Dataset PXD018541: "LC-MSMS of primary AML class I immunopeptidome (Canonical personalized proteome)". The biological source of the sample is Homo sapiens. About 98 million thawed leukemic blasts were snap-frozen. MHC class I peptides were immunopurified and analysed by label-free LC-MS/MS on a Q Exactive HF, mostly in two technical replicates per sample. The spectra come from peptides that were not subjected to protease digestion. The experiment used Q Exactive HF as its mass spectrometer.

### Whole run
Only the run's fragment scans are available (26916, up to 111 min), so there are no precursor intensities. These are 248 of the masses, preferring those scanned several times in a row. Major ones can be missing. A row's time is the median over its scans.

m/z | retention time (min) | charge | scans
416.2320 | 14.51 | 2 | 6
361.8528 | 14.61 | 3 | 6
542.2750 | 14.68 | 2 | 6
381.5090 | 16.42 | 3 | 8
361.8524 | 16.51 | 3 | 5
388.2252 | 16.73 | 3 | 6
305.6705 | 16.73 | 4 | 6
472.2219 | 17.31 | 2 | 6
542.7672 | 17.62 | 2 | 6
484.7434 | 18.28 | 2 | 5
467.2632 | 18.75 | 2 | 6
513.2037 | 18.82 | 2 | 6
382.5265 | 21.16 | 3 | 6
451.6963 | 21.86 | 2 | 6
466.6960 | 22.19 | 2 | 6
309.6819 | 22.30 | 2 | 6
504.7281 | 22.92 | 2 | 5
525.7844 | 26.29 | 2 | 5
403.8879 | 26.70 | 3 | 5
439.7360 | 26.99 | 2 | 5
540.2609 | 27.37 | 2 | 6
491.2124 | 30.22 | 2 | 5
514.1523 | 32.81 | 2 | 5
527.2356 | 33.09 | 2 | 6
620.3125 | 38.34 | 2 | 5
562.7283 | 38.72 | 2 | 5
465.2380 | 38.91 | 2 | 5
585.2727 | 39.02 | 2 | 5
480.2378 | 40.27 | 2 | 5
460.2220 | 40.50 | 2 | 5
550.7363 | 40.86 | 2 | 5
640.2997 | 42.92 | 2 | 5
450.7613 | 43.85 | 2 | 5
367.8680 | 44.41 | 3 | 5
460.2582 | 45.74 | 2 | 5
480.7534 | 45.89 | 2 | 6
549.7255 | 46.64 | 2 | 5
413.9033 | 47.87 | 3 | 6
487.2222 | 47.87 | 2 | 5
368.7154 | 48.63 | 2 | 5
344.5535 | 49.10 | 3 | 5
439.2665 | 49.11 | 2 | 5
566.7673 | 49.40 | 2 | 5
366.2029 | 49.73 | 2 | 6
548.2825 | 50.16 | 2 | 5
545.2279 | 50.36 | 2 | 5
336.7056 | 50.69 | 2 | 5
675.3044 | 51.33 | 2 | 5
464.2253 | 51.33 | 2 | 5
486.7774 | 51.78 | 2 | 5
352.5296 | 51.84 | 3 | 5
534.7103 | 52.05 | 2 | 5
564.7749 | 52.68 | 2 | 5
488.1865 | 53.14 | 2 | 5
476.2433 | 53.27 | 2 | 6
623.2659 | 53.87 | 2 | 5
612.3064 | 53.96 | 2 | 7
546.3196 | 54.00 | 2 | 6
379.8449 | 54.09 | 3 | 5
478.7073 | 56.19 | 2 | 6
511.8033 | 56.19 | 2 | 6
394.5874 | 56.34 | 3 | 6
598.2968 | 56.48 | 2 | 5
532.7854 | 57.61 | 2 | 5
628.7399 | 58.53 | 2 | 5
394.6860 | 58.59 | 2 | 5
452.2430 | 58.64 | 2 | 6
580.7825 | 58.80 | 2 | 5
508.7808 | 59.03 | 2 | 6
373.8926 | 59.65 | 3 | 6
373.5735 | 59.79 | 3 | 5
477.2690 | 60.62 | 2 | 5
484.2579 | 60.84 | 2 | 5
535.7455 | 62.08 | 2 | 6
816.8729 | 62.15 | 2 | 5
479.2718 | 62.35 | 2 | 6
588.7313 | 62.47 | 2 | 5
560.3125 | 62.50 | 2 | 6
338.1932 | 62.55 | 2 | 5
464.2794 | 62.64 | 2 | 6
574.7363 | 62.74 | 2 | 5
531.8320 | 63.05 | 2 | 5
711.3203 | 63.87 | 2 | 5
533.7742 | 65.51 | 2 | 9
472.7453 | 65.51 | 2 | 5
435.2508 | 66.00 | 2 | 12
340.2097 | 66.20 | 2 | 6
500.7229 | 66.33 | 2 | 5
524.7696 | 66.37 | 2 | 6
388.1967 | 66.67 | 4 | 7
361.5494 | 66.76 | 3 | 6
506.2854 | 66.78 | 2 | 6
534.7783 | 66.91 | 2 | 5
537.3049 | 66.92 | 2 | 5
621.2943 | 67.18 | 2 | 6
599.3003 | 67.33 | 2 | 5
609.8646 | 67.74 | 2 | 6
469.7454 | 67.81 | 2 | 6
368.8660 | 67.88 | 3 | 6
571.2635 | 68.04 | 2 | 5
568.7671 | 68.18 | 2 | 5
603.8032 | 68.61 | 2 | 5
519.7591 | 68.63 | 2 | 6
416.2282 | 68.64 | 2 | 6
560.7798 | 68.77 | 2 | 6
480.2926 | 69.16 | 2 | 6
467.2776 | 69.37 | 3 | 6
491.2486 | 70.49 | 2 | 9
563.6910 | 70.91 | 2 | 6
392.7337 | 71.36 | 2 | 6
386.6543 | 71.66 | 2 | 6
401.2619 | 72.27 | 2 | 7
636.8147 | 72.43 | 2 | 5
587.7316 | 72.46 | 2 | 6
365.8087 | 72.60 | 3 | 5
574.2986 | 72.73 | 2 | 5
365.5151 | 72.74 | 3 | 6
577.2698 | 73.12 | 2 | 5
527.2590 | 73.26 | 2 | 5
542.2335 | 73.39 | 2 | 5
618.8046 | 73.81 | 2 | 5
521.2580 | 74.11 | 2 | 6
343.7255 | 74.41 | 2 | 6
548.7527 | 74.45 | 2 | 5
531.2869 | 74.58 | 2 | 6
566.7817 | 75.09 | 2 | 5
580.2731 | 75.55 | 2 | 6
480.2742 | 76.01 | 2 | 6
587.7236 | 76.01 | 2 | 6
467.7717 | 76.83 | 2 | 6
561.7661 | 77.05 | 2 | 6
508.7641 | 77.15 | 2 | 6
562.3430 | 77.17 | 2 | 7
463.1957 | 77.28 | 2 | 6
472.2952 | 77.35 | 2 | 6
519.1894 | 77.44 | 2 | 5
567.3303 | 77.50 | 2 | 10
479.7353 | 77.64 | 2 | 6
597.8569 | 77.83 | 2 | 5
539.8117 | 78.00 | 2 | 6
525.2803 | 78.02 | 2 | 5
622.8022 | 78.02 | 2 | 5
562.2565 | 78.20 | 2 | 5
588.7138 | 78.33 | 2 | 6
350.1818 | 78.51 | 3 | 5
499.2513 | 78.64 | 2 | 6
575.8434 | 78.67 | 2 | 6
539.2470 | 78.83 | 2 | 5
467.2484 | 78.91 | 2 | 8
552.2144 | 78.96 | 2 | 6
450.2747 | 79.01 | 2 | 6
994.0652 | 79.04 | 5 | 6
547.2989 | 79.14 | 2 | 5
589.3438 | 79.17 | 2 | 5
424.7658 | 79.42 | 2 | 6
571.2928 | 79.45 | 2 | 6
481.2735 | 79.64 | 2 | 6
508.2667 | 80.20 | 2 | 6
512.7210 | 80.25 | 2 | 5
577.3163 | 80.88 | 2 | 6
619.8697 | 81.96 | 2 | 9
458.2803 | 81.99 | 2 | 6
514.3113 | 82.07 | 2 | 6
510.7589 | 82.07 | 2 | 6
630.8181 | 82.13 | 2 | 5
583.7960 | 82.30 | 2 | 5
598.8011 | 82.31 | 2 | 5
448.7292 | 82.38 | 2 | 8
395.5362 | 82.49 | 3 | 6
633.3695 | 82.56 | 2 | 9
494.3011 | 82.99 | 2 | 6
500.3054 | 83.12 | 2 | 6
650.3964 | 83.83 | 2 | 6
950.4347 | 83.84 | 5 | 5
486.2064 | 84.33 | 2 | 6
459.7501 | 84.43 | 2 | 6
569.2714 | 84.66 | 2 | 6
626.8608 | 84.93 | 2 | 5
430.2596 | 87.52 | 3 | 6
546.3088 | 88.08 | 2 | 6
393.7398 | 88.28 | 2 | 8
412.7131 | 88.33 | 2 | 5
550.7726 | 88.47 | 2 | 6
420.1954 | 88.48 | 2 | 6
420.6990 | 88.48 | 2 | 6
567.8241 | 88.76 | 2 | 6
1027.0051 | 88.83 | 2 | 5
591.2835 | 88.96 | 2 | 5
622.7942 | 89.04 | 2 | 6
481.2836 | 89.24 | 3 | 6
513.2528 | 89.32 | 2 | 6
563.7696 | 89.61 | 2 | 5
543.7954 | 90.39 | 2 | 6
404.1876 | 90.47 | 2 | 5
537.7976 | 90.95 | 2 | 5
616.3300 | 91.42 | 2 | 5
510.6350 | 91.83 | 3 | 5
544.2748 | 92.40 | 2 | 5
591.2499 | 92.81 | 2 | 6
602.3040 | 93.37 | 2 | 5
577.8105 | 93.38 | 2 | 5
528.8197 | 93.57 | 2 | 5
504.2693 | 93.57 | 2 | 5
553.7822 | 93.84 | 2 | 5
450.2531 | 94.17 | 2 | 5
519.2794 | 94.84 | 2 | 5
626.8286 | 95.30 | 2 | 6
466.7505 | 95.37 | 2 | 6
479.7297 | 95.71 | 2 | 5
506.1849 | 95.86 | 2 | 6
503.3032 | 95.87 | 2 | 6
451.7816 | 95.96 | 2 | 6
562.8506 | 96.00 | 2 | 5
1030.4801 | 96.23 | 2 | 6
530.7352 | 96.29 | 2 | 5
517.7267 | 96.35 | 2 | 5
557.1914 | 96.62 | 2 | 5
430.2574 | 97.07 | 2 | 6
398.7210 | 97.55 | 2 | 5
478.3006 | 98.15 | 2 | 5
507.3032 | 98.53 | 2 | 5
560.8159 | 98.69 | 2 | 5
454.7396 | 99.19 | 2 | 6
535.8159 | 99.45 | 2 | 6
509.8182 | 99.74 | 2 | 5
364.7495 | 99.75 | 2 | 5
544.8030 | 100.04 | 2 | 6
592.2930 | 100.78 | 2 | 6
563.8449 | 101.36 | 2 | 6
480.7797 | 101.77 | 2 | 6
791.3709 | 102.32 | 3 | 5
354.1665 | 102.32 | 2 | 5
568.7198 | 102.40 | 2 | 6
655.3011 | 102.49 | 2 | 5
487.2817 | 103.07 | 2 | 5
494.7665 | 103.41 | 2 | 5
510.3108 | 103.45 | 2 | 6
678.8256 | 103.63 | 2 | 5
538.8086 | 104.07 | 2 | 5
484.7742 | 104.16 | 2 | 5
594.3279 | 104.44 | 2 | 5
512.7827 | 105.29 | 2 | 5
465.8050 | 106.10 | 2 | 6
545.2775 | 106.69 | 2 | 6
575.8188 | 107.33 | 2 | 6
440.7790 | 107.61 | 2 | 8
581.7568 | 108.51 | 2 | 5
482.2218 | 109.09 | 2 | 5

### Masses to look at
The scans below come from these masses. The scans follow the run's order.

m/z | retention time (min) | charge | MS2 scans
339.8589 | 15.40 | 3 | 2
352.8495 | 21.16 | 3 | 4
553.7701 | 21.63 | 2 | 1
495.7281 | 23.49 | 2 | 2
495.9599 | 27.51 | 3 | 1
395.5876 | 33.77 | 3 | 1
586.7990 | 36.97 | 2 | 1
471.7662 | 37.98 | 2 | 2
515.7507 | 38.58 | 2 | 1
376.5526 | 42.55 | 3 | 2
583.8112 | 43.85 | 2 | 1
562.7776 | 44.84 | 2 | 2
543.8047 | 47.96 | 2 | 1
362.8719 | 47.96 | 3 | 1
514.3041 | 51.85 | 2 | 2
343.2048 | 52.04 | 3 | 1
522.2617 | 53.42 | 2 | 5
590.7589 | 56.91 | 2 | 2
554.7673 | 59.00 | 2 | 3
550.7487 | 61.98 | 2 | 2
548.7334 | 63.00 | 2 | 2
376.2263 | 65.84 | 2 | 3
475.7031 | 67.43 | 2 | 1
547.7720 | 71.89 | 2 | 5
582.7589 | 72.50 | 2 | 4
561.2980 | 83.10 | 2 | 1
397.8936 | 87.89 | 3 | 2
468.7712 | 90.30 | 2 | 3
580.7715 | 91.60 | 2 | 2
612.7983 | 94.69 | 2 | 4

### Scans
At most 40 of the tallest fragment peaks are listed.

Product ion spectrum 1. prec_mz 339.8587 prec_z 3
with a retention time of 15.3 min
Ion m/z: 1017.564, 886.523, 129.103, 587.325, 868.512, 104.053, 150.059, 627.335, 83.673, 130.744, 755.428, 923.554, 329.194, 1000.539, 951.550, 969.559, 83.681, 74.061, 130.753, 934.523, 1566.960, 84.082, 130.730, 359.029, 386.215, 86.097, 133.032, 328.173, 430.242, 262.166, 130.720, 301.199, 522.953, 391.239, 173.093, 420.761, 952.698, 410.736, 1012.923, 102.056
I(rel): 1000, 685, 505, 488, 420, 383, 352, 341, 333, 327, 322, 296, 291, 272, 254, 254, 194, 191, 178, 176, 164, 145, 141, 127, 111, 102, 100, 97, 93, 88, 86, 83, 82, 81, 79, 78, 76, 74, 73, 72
Candidate peptides:
* GRNNGKKLM 0.99
Peak identities: immonium K-NH3 (84.082), immonium L/I (86.097), immonium M (104.053), y1 (150.059), b3 (328.173), y3 (391.239), b6 (627.335), b7 (755.428), b8 (868.512), precursor (1017.564)

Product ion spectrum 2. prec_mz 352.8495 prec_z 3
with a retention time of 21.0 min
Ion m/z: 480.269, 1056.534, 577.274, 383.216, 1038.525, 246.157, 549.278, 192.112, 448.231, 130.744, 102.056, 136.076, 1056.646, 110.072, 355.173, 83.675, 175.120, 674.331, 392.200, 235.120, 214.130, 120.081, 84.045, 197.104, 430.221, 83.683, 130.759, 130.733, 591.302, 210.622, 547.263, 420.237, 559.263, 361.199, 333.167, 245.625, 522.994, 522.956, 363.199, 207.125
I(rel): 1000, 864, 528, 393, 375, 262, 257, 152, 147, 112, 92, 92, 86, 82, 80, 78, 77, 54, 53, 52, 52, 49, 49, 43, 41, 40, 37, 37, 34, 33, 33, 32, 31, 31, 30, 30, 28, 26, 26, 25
Candidate peptides:
* GRFSEPHAR 0.99
Peak identities: immonium E-H2O (84.045), immonium E (102.056), immonium H (110.072), immonium F (120.081), y1 (175.120), y3++ (192.112), b2-NH3 (197.104), internal PH-CO (207.125), b2 (214.130), internal PH (235.120), y2 (246.157), b3 (361.199), y3 (383.216), a4 (420.237), b4-H2O (430.221), b4 (448.231), y4 (480.269), a5 (549.278), b5-H2O (559.263), b5 (577.274), y5-H2O (591.302), b6 (674.331), precursor (1056.534)

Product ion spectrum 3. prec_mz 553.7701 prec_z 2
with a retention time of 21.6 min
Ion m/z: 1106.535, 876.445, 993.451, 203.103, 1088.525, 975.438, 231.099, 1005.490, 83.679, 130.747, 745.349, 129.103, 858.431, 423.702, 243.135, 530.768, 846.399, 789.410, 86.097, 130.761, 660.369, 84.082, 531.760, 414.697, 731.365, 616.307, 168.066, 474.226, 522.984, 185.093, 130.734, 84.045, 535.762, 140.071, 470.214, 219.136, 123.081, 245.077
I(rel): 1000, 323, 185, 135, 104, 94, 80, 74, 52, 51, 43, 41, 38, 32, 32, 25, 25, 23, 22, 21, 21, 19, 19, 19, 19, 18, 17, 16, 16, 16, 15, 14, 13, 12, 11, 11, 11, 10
Candidate peptides:
* TESERKDEL 0.99
Peak identities: immonium E-H2O (84.045), immonium K-NH3 (84.082), immonium L/I (86.097), a2 (203.103), b2 (231.099), y2-H2O (243.135), b7-H2O++ (414.697), b7++ (423.702), y5 (660.369), b6 (731.365), y6 (789.410), b7 (846.399), y7-H2O (858.431), y7 (876.445), b8 (975.438), y8 (1005.490), precursor (1106.535)

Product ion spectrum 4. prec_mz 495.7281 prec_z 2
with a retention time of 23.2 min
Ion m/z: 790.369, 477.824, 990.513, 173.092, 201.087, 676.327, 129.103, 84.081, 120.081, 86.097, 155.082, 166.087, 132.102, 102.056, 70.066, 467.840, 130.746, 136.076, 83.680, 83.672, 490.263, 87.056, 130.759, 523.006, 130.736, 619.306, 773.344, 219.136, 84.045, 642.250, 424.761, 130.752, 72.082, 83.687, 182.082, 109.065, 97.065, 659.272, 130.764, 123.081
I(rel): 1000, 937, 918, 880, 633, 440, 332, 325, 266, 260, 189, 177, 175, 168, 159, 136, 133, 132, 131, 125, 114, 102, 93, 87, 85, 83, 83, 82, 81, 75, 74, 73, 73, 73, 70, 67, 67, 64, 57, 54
Candidate peptides:
* AENGERSDL 0.99
Peak identities: immonium E-H2O (84.045), immonium L/I (86.097), immonium N (87.056), immonium E (102.056), y1 (132.102), a2 (173.092), b2 (201.087), y4 (490.263), y5 (619.306), y6 (676.327), y7-NH3 (773.344), y7 (790.369)

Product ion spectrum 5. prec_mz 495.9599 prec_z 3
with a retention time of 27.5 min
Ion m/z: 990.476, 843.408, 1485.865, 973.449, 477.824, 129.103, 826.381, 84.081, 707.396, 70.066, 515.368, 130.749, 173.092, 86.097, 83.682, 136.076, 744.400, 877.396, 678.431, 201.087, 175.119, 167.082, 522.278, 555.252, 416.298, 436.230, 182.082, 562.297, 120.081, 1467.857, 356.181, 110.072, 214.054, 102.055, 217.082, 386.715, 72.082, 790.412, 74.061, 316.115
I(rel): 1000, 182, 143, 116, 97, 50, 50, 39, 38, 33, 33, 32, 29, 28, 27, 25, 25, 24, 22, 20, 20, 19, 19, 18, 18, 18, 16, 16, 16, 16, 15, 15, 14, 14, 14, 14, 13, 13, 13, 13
Candidate peptides:
* HRIDGKTYVIKR 0.90
Peak identities: immonium V (72.082), immonium T (74.061), immonium K-NH3 (84.081), immonium L/I (86.097), immonium H (110.072), immonium Y (136.076), y1 (175.119), y3 (416.298), y4 (515.368), b4 (522.278), y5 (678.431), b6 (707.396), precursor (1485.865)

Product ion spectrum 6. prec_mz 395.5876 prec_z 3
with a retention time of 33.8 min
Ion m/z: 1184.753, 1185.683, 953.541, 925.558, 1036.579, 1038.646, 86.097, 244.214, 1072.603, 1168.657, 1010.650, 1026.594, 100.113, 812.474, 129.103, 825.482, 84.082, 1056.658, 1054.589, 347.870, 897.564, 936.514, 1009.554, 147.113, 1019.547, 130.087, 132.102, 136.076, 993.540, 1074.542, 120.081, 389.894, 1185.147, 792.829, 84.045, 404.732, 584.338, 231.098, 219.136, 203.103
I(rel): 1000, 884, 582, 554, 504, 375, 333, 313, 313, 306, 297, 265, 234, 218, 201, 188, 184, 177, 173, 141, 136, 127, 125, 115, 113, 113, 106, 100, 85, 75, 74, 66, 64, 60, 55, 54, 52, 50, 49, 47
Candidate peptides:
* KRLREELLK 0.35
* KRLREEILK 0.35
Peak identities, assuming the first: immonium E-H2O (84.045), immonium K-NH3 (84.082), immonium L/I (86.097), y1-H2O (129.103), y1-NH3 (130.087), y1 (147.113), b6 (812.474), a7 (897.564), b7 (925.558), a8 (1010.650), b8 (1038.646), y8 (1056.658), precursor (1184.753)

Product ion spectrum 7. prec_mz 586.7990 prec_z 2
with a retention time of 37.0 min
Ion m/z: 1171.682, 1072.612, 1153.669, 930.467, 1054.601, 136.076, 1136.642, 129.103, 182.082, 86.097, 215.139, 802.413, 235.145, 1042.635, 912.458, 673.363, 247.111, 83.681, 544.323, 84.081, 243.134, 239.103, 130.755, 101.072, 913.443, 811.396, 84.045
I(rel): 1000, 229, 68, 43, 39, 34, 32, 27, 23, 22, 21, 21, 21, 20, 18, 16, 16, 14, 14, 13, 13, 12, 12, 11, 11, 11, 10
Candidate peptides:
* LEQEEQQRL 0.70
* LEQERQQEI 0.20
Peak identities, assuming the first: immonium E-H2O (84.045), immonium L/I (86.097), immonium Q (101.072), a2 (215.139), b2 (243.134), y4 (544.323), y5 (673.363), y6 (802.413), y7-H2O (912.458), y7-NH3 (913.443), y7 (930.467)

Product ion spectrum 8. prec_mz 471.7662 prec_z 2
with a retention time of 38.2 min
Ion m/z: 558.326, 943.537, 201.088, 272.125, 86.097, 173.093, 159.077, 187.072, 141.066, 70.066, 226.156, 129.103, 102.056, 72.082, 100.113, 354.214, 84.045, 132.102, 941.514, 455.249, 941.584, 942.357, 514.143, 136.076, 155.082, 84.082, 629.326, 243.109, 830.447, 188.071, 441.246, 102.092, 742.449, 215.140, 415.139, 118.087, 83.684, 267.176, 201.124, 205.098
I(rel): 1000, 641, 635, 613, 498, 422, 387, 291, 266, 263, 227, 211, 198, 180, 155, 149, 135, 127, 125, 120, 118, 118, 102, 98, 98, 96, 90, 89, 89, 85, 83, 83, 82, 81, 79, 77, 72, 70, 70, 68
Candidate peptides:
* AEALPKQSV 0.99
Peak identities: immonium P (70.066), immonium V (72.082), immonium E-H2O (84.045), immonium K-NH3 (84.082), immonium L/I (86.097), immonium E (102.056), y1 (118.087), a2 (173.093), b2 (201.088), internal PK (226.156), b3 (272.125), internal PKQ (354.214), internal PKQS (441.246), y5 (558.326), y7 (742.449)

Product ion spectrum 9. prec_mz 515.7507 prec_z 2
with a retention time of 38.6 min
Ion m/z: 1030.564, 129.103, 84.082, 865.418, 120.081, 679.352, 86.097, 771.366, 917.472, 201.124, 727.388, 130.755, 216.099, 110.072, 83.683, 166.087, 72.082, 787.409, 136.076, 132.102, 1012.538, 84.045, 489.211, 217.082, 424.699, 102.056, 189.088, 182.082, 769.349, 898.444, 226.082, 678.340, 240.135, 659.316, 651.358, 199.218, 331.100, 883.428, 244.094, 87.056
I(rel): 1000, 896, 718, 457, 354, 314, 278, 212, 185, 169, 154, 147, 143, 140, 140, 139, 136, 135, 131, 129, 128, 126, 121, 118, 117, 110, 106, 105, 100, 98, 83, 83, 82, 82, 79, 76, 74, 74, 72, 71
Candidate peptides:
* NEKAVHADF 0.99
Peak identities: immonium V (72.082), immonium E-H2O (84.045), immonium K-NH3 (84.082), a1 (87.056), immonium E (102.056), immonium H (110.072), immonium F (120.081), y1 (166.087), a2 (216.099), b2-H2O (226.082), b2 (244.094), b8-NH3++ (424.699), y4 (489.211), a6 (651.358), y6 (659.316), b6 (679.352), y7 (787.409), b8 (865.418), y8-H2O (898.444)

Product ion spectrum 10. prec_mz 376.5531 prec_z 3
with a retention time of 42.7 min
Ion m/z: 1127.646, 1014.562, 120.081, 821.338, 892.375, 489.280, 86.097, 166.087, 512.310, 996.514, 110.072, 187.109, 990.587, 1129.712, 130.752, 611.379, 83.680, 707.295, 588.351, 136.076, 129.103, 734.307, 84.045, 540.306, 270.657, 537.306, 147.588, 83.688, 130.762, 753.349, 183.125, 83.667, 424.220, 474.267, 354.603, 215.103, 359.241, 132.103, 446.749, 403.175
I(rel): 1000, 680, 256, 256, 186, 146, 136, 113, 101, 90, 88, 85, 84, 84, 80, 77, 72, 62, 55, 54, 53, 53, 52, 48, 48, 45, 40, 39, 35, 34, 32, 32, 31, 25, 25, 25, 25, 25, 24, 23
Candidate peptides:
* HRVFVNRSL 0.99
Peak identities: immonium L/I (86.097), immonium H (110.072), immonium F (120.081), y1 (132.103), b2++ (147.588), b4++ (270.657), b7-NH3++ (446.749), y4 (489.280), a4 (512.310), b4 (540.306), y5 (588.351), y8 (990.587), precursor (1127.646)

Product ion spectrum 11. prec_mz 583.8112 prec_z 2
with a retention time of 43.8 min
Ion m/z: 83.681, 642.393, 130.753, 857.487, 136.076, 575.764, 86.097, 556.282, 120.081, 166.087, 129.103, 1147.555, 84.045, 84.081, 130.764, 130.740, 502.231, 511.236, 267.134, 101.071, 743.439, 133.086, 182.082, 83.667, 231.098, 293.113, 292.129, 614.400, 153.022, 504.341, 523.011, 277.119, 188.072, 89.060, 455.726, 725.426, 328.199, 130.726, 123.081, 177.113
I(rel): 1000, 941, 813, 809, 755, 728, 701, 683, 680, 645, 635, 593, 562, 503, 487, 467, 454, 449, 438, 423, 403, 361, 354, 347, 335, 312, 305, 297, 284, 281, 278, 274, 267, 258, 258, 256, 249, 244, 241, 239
Candidate peptides:
* TTARVITNQY 0.90
Peak identities: immonium Q-NH3 (84.045), immonium L/I (86.097), immonium Q (101.071), immonium Y (136.076), y1 (182.082), y2-H2O (292.129), y2-NH3 (293.113), a6 (614.400), b6 (642.393), b7-H2O (725.426), b7 (743.439), b8 (857.487)

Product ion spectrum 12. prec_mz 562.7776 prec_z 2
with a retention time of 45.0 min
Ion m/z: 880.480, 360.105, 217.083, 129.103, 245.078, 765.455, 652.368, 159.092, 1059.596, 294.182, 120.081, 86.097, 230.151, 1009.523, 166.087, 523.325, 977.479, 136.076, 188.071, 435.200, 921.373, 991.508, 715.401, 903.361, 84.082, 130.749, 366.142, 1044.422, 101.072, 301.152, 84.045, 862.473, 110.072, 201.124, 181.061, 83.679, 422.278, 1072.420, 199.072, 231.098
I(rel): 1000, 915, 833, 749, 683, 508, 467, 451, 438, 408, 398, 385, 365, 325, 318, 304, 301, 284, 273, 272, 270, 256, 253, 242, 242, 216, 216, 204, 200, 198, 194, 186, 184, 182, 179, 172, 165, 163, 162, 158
Candidate peptides:
* DEDLETKKF 0.99
Peak identities: immonium E-H2O (84.045), immonium K-NH3 (84.082), immonium L/I (86.097), immonium F (120.081), y1 (166.087), a2 (217.083), internal TK (230.151), internal ET (231.098), b2 (245.078), y2 (294.182), b3 (360.105), y3 (422.278), y4 (523.325), y5 (652.368), y6 (765.455), y7-H2O (862.473), y7 (880.480), y8-H2O (991.508), y8 (1009.523)

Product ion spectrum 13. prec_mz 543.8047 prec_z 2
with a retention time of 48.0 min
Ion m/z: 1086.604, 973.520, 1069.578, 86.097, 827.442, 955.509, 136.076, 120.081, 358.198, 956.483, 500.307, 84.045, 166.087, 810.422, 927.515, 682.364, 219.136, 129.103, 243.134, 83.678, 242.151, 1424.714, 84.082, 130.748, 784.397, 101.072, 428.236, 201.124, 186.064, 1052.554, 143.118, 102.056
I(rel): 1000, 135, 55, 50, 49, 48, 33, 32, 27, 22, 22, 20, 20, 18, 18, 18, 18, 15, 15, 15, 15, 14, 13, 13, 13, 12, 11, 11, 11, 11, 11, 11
Candidate peptides:
* RRDSALQQL 0.90
Peak identities: immonium Q-NH3 (84.045), immonium L/I (86.097), immonium Q (101.072), y2-H2O (242.151), y2-NH3 (243.134), b3 (428.236), b6-NH3 (682.364), b7-NH3 (810.422), b7 (827.442), a8 (927.515), b8 (955.509), precursor (1086.604)

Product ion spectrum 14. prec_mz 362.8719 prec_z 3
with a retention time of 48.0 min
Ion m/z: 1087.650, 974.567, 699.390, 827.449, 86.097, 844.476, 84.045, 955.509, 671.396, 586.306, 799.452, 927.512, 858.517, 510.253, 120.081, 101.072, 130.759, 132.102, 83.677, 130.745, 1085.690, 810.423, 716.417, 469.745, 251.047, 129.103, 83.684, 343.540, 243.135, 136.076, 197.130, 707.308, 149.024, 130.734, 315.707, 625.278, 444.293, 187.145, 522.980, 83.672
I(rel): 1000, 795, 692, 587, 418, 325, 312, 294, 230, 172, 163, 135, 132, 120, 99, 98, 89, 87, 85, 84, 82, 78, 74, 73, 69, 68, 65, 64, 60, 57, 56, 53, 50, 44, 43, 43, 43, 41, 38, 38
Candidate peptides:
* RRDSALQQL 0.99
Peak identities: immonium Q-NH3 (84.045), immonium L/I (86.097), immonium Q (101.072), y1 (132.102), y2-NH3 (243.135), b8-NH3++ (469.745), b5 (586.306), a6 (671.396), b6 (699.390), a7 (799.452), b7-NH3 (810.423), b7 (827.449), a8 (927.512), b8 (955.509)

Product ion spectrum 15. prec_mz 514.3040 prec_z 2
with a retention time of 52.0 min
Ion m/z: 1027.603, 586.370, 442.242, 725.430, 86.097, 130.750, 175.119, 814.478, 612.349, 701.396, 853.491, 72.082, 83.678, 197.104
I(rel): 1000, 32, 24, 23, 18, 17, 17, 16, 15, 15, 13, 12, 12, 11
Candidate peptides:
* GRLDAVLQR 0.99
Peak identities: immonium V (72.082), immonium L/I (86.097), y1 (175.119), b2-NH3 (197.104), b4 (442.242), y5 (586.370), b6 (612.349), y6 (701.396), b7 (725.430), y7 (814.478), b8 (853.491), precursor (1027.603)

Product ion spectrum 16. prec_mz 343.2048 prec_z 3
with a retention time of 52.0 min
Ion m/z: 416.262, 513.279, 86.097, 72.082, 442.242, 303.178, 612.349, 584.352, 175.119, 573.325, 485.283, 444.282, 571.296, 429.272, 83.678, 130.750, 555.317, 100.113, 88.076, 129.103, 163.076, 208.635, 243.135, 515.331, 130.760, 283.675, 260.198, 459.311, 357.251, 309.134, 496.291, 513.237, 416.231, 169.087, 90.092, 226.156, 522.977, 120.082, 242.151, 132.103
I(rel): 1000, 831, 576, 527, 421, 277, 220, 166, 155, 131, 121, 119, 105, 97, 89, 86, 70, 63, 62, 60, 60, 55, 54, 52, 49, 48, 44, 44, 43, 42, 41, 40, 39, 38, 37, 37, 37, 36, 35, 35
The same neutral mass as scan 15, in a different charge state and at about the same time. Recurring here: scan 15's b4, b6 and y1.
Candidate peptides:
* GRLDAVLQR 0.98
Peak identities: immonium V (72.082), immonium L/I (86.097), y1 (175.119), y3++ (208.635), internal LQ (242.151), y2 (303.178), y3 (416.262), b4 (442.242), a5 (485.283), b5 (513.279), y4 (515.331), a6 (584.352), b6 (612.349)

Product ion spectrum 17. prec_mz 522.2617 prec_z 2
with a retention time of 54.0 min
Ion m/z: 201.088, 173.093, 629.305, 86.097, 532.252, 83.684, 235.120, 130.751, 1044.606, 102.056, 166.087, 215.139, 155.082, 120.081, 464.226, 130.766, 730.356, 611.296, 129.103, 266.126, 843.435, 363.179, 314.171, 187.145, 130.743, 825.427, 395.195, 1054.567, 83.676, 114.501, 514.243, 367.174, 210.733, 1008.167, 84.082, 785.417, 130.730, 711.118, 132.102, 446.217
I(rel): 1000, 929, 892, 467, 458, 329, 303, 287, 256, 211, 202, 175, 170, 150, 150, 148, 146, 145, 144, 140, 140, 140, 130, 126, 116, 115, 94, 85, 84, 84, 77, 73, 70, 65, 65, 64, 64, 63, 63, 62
Candidate peptides:
* AELTPHQTF 0.99
Peak identities: immonium L/I (86.097), immonium E (102.056), immonium F (120.081), y1 (166.087), a2 (173.093), internal LT-CO (187.145), b2 (201.088), internal LT (215.139), internal PH (235.120), internal HQ (266.126), b3 (314.171), internal PHQ (363.179), internal HQT (367.174), y3 (395.195), internal TPHQ (464.226), y4-H2O (514.243), y4 (532.252), y5-H2O (611.296), y5 (629.305), y6 (730.356), y7-H2O (825.427), y7 (843.435)

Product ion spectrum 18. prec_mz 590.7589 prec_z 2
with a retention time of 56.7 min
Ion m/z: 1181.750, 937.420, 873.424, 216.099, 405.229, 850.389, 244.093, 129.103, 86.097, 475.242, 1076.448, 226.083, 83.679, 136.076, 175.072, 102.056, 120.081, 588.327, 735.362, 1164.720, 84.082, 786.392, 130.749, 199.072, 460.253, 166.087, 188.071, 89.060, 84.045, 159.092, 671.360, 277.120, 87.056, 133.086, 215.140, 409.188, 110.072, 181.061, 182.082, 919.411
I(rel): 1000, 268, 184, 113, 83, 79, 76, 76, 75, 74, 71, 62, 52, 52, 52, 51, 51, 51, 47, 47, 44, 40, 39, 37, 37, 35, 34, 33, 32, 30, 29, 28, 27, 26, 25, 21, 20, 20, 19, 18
Candidate peptides:
* NESDM[Oxidation]IRNW 0.99
Peak identities: immonium E-H2O (84.045), immonium L/I (86.097), a1 (87.056), immonium E (102.056), immonium W (159.092), a2 (216.099), b2-H2O (226.083), b2 (244.093), y3 (475.242), y4 (588.327), y5-CH4SO (671.360), y5 (735.362), y6-CH4SO (786.392), y6 (850.389), y7-CH4SO (873.424), y7-H2O (919.411), y7 (937.420)

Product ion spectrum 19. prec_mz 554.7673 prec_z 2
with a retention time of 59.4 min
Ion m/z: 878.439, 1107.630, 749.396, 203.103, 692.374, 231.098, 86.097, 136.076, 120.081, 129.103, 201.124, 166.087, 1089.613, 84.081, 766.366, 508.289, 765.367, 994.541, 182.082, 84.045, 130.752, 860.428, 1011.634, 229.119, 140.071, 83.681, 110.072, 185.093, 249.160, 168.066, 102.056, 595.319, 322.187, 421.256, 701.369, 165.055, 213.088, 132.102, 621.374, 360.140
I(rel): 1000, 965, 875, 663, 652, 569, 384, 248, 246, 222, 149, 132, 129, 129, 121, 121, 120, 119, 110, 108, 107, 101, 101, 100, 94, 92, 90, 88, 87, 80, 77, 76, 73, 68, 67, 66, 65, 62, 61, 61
Candidate peptides:
* TEEGPSSVRF 0.99
Peak identities: immonium E-H2O (84.045), immonium E (102.056), immonium F (120.081), y1 (166.087), internal PS (185.093), a2 (203.103), b2-H2O (213.088), b2 (231.098), y2 (322.187), b3 (360.140), y3 (421.256), y4 (508.289), y5 (595.319), y6 (692.374), y7 (749.396), y8-H2O (860.428), y8 (878.439)

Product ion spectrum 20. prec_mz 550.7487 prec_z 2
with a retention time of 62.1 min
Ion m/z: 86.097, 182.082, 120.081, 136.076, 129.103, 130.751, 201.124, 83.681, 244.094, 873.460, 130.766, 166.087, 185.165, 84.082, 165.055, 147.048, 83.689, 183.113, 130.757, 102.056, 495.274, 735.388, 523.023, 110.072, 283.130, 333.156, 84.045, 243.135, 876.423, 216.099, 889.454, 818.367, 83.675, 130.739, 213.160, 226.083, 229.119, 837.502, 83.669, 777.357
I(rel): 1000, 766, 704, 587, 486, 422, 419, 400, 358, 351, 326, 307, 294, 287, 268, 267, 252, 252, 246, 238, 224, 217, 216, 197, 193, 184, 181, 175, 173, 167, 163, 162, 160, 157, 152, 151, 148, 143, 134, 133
Candidate peptides: no peptide assigned

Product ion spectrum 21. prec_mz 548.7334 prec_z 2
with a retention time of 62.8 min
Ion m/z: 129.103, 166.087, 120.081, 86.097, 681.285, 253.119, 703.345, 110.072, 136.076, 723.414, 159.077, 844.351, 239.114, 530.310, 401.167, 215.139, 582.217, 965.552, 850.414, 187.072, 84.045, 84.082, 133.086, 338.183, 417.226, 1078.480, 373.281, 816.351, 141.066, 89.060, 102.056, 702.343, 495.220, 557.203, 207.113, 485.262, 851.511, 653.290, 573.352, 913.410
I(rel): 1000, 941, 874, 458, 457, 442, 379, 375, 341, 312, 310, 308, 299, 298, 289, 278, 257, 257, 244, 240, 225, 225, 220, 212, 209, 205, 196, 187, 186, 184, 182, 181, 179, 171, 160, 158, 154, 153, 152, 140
Candidate peptides:
* GEEEHVYSF 0.99
Peak identities: immonium E-H2O (84.045), immonium E (102.056), immonium H (110.072), immonium F (120.081), immonium Y (136.076), a2 (159.077), y1 (166.087), b2 (187.072), y2 (253.119), internal EEHV (495.220), b5 (582.217), a6 (653.290), b6 (681.285), a7 (816.351), b7 (844.351)

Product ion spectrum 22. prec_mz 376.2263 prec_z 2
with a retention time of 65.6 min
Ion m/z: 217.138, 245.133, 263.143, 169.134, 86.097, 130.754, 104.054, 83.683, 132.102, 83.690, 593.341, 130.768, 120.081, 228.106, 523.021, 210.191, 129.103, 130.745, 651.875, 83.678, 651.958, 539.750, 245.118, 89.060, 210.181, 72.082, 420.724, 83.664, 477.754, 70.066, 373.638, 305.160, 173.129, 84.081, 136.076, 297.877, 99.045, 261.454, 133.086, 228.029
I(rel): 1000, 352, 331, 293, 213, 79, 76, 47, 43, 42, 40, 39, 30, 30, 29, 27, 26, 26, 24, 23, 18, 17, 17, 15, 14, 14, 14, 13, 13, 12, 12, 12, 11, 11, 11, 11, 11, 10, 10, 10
Candidate peptides: none found

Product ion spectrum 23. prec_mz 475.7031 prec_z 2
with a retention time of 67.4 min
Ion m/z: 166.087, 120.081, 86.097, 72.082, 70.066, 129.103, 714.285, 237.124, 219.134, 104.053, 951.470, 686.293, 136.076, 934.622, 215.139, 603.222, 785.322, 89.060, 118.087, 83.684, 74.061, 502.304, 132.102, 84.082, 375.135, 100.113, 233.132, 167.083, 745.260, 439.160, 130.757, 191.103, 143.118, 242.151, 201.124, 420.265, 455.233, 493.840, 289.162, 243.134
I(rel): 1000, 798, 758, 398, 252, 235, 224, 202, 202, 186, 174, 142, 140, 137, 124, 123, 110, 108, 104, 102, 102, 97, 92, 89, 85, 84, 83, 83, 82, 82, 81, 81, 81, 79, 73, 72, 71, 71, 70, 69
Candidate peptides:
* GEHDFGAAF 0.90
Peak identities: immonium F (120.081), y1 (166.087), y2 (237.124), b4 (439.160), a7 (686.293), b7 (714.285), b8 (785.322)

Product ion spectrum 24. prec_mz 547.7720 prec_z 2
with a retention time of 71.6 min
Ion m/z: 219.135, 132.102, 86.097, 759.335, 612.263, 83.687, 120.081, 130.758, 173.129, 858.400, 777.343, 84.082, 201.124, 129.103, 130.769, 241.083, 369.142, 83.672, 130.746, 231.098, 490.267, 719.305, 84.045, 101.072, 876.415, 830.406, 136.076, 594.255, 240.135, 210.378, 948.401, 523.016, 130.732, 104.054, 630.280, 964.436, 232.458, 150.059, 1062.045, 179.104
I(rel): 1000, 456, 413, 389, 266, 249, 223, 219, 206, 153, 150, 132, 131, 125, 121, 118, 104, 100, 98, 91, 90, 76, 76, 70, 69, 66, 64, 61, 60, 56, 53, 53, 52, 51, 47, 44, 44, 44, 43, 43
Candidate peptides:
* EEQKDFVSL 0.99
Peak identities: immonium E-H2O (84.045), immonium K-NH3 (84.082), immonium L/I (86.097), immonium Q (101.072), immonium F (120.081), y1 (132.102), y2-H2O (201.124), y2 (219.135), a2 (231.098), b2-H2O (241.083), b3-H2O (369.142), internal KDFV (490.267), b5-H2O (612.263), b5 (630.280), b6-H2O (759.335), b6 (777.343), b7-H2O (858.400), b7 (876.415)

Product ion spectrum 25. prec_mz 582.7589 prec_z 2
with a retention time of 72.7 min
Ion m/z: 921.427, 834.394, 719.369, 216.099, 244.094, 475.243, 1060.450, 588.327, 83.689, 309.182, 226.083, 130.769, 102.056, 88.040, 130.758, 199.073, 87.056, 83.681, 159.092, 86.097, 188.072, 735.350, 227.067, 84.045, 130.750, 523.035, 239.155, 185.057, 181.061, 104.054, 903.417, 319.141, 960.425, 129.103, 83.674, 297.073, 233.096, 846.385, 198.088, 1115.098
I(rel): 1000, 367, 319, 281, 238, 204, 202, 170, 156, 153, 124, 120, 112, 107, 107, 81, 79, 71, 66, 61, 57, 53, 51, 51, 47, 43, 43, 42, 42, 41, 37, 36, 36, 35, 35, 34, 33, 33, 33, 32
Compared with scan 18, this peptide measures about 16.00 Da lighter. Recurring here: that scan's b2, y3 and y4. Shifted by that mass: that scan's y5 to 719.369, y6 to 834.394, y7 to 921.427.
Candidate peptides:
* NESDMIRNW 0.99
Peak identities: immonium E-H2O (84.045), immonium L/I (86.097), a1 (87.056), immonium D (88.040), immonium E (102.056), immonium M (104.054), immonium W (159.092), a2 (216.099), b2-H2O (226.083), b2-NH3 (227.067), b2 (244.094), y2 (319.141), y3 (475.243), y4 (588.327), y5 (719.369), y6 (834.394), b7 (846.385), y7-H2O (903.417), y7 (921.427), b8 (960.425)

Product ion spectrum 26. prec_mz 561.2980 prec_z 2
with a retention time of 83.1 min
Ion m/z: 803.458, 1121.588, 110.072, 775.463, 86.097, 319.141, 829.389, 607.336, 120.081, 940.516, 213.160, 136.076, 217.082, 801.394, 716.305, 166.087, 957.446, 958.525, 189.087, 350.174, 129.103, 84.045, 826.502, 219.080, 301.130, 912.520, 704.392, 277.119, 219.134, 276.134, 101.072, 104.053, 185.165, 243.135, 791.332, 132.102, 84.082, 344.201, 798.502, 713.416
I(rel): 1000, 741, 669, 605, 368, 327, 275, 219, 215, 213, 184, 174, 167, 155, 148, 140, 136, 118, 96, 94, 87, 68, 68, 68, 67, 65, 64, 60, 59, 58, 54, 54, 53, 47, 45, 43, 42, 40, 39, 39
Candidate peptides:
* RVFGFPVHY 0.99
Peak identities: immonium H (110.072), immonium F (120.081), immonium Y (136.076), y2-H2O (301.130), y2 (319.141), b5 (607.336), b6 (704.392), a7 (775.463), b7 (803.458), a8 (912.520), b8 (940.516), precursor (1121.588)

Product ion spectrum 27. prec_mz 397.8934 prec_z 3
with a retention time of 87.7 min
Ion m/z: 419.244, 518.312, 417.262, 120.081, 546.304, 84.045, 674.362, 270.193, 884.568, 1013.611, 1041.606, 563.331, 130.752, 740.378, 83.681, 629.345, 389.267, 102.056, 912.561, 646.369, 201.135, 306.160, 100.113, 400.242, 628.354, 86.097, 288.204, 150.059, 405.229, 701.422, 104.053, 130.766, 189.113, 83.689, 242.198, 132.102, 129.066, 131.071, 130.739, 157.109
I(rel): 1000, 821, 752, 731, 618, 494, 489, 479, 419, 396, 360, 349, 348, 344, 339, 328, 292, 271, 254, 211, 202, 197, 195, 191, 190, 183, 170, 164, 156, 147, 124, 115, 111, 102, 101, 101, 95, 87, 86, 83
Candidate peptides:
* RLFEQVMRI 0.99
Peak identities: immonium E-H2O (84.045), immonium L/I (86.097), immonium E (102.056), immonium M (104.053), immonium F (120.081), y1 (132.102), a2 (242.198), b2 (270.193), y2 (288.204), a3 (389.267), b3 (417.262), y3 (419.244), y4 (518.312), b4 (546.304), y5-NH3 (629.345), y5 (646.369), b5 (674.362)

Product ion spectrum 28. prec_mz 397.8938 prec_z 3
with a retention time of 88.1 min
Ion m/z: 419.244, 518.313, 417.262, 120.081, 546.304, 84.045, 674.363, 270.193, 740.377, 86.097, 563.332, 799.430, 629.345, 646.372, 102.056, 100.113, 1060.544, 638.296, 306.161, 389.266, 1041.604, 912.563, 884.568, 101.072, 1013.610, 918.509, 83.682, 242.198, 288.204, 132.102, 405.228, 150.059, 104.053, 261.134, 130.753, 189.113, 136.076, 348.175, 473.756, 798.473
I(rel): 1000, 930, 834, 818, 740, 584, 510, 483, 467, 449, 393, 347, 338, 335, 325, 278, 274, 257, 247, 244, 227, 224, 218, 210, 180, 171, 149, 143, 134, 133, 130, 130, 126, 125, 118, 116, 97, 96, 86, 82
Same precursor as scan 27 and at about the same time. Shared peaks include that scan's b3, b4, b5, y1, y2, y3, y4 and y5.
Candidate peptides:
* RLFEQVMRI 0.99
Peak identities: immonium E-H2O (84.045), immonium L/I (86.097), immonium Q (101.072), immonium E (102.056), immonium M (104.053), immonium F (120.081), y1 (132.102), a2 (242.198), b2 (270.193), y2 (288.204), a3 (389.266), b3 (417.262), y3 (419.244), y4 (518.313), b4 (546.304), y5-NH3 (629.345), y5 (646.372), b5 (674.363)

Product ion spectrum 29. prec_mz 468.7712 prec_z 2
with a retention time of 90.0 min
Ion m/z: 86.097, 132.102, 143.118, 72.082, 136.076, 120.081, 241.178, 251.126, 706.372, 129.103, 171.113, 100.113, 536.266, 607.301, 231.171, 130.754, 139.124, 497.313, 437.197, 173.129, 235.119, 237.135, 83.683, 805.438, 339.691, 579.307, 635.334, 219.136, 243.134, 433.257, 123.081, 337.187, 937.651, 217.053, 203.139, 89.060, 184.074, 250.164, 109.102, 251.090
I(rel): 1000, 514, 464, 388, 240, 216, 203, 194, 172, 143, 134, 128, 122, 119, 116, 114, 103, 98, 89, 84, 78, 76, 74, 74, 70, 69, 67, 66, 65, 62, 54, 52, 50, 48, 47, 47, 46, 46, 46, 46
Candidate peptides:
* GLCPHVVVL 0.98
Peak identities: immonium V (72.082), immonium L/I (86.097), y1 (132.102), a2 (143.118), b2 (171.113), y2 (231.171), internal PH (235.119), internal HV (237.135), internal PHVV (433.257), internal CPHV (437.197), a6 (579.307), b6 (607.301), b7 (706.372), b8 (805.438)

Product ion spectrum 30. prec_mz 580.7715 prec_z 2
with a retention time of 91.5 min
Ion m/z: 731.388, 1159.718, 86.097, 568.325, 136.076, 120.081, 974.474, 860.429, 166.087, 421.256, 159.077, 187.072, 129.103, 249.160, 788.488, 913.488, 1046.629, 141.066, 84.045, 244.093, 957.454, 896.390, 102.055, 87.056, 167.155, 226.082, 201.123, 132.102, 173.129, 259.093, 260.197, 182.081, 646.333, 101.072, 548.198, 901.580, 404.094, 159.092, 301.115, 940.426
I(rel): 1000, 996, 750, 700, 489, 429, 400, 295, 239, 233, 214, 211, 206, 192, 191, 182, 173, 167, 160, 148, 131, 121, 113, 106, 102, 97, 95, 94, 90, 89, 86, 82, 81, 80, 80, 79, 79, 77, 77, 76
Candidate peptides:
* GENEYFRVF 0.99
Peak identities: immonium E-H2O (84.045), immonium N (87.056), immonium E (102.055), immonium F (120.081), immonium Y (136.076), a2 (159.077), y1 (166.087), b2 (187.072), internal EN-H2O (226.082), internal EN (244.093), b3 (301.115), y3 (421.256), y4 (568.325), y5 (731.388), y6 (860.429), b7 (896.390), y7-NH3 (957.454), y7 (974.474)

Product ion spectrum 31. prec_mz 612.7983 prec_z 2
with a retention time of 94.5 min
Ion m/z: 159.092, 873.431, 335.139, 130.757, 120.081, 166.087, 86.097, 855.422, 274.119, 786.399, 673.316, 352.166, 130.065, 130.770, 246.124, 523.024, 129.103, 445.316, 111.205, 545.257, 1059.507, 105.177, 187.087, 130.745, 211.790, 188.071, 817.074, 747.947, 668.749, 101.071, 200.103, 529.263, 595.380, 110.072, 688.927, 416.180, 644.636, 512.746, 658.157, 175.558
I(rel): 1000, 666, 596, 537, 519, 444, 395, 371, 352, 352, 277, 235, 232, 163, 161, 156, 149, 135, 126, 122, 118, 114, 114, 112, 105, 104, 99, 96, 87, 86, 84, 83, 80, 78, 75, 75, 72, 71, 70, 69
Candidate peptides:
* KESEAQISWF 0.99
Peak identities: immonium L/I (86.097), immonium Q (101.071), immonium F (120.081), immonium W (159.092), y1 (166.087), internal AQ (200.103), internal SW-CO (246.124), internal SW (274.119), y2 (352.166), internal SEAQ (416.180), b5 (545.257), b6 (673.316), b7 (786.399), b8-H2O (855.422), b8 (873.431), b9 (1059.507)

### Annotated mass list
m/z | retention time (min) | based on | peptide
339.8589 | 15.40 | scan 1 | GRNNGKKLM
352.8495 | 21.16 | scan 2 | GRFSEPHAR
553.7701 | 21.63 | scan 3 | TESERKDEL
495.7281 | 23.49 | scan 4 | AENGERSDL
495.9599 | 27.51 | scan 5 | HRIDGKTYVIKR
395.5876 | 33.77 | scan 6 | KRLREELLK (only a guess)
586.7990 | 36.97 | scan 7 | LEQEEQQRL (uncertain)
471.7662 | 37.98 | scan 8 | AEALPKQSV
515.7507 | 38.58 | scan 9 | NEKAVHADF
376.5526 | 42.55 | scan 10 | HRVFVNRSL
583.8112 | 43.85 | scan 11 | TTARVITNQY
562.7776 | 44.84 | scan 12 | DEDLETKKF
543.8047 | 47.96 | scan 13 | RRDSALQQL
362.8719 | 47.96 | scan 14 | RRDSALQQL
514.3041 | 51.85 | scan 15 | GRLDAVLQR
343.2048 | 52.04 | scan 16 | GRLDAVLQR
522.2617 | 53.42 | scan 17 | AELTPHQTF
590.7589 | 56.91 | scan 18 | NESDM[Oxidation]IRNW
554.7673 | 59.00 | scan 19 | TEEGPSSVRF
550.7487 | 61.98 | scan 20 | not assigned
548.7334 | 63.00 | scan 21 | GEEEHVYSF
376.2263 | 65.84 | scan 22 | not assigned
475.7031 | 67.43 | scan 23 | GEHDFGAAF
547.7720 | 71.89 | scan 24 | EEQKDFVSL
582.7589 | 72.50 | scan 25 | NESDMIRNW
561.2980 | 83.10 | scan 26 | RVFGFPVHY
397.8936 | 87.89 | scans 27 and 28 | RLFEQVMRI
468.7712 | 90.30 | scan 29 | GLCPHVVVL
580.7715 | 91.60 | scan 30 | GENEYFRVF
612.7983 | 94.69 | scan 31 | KESEAQISWF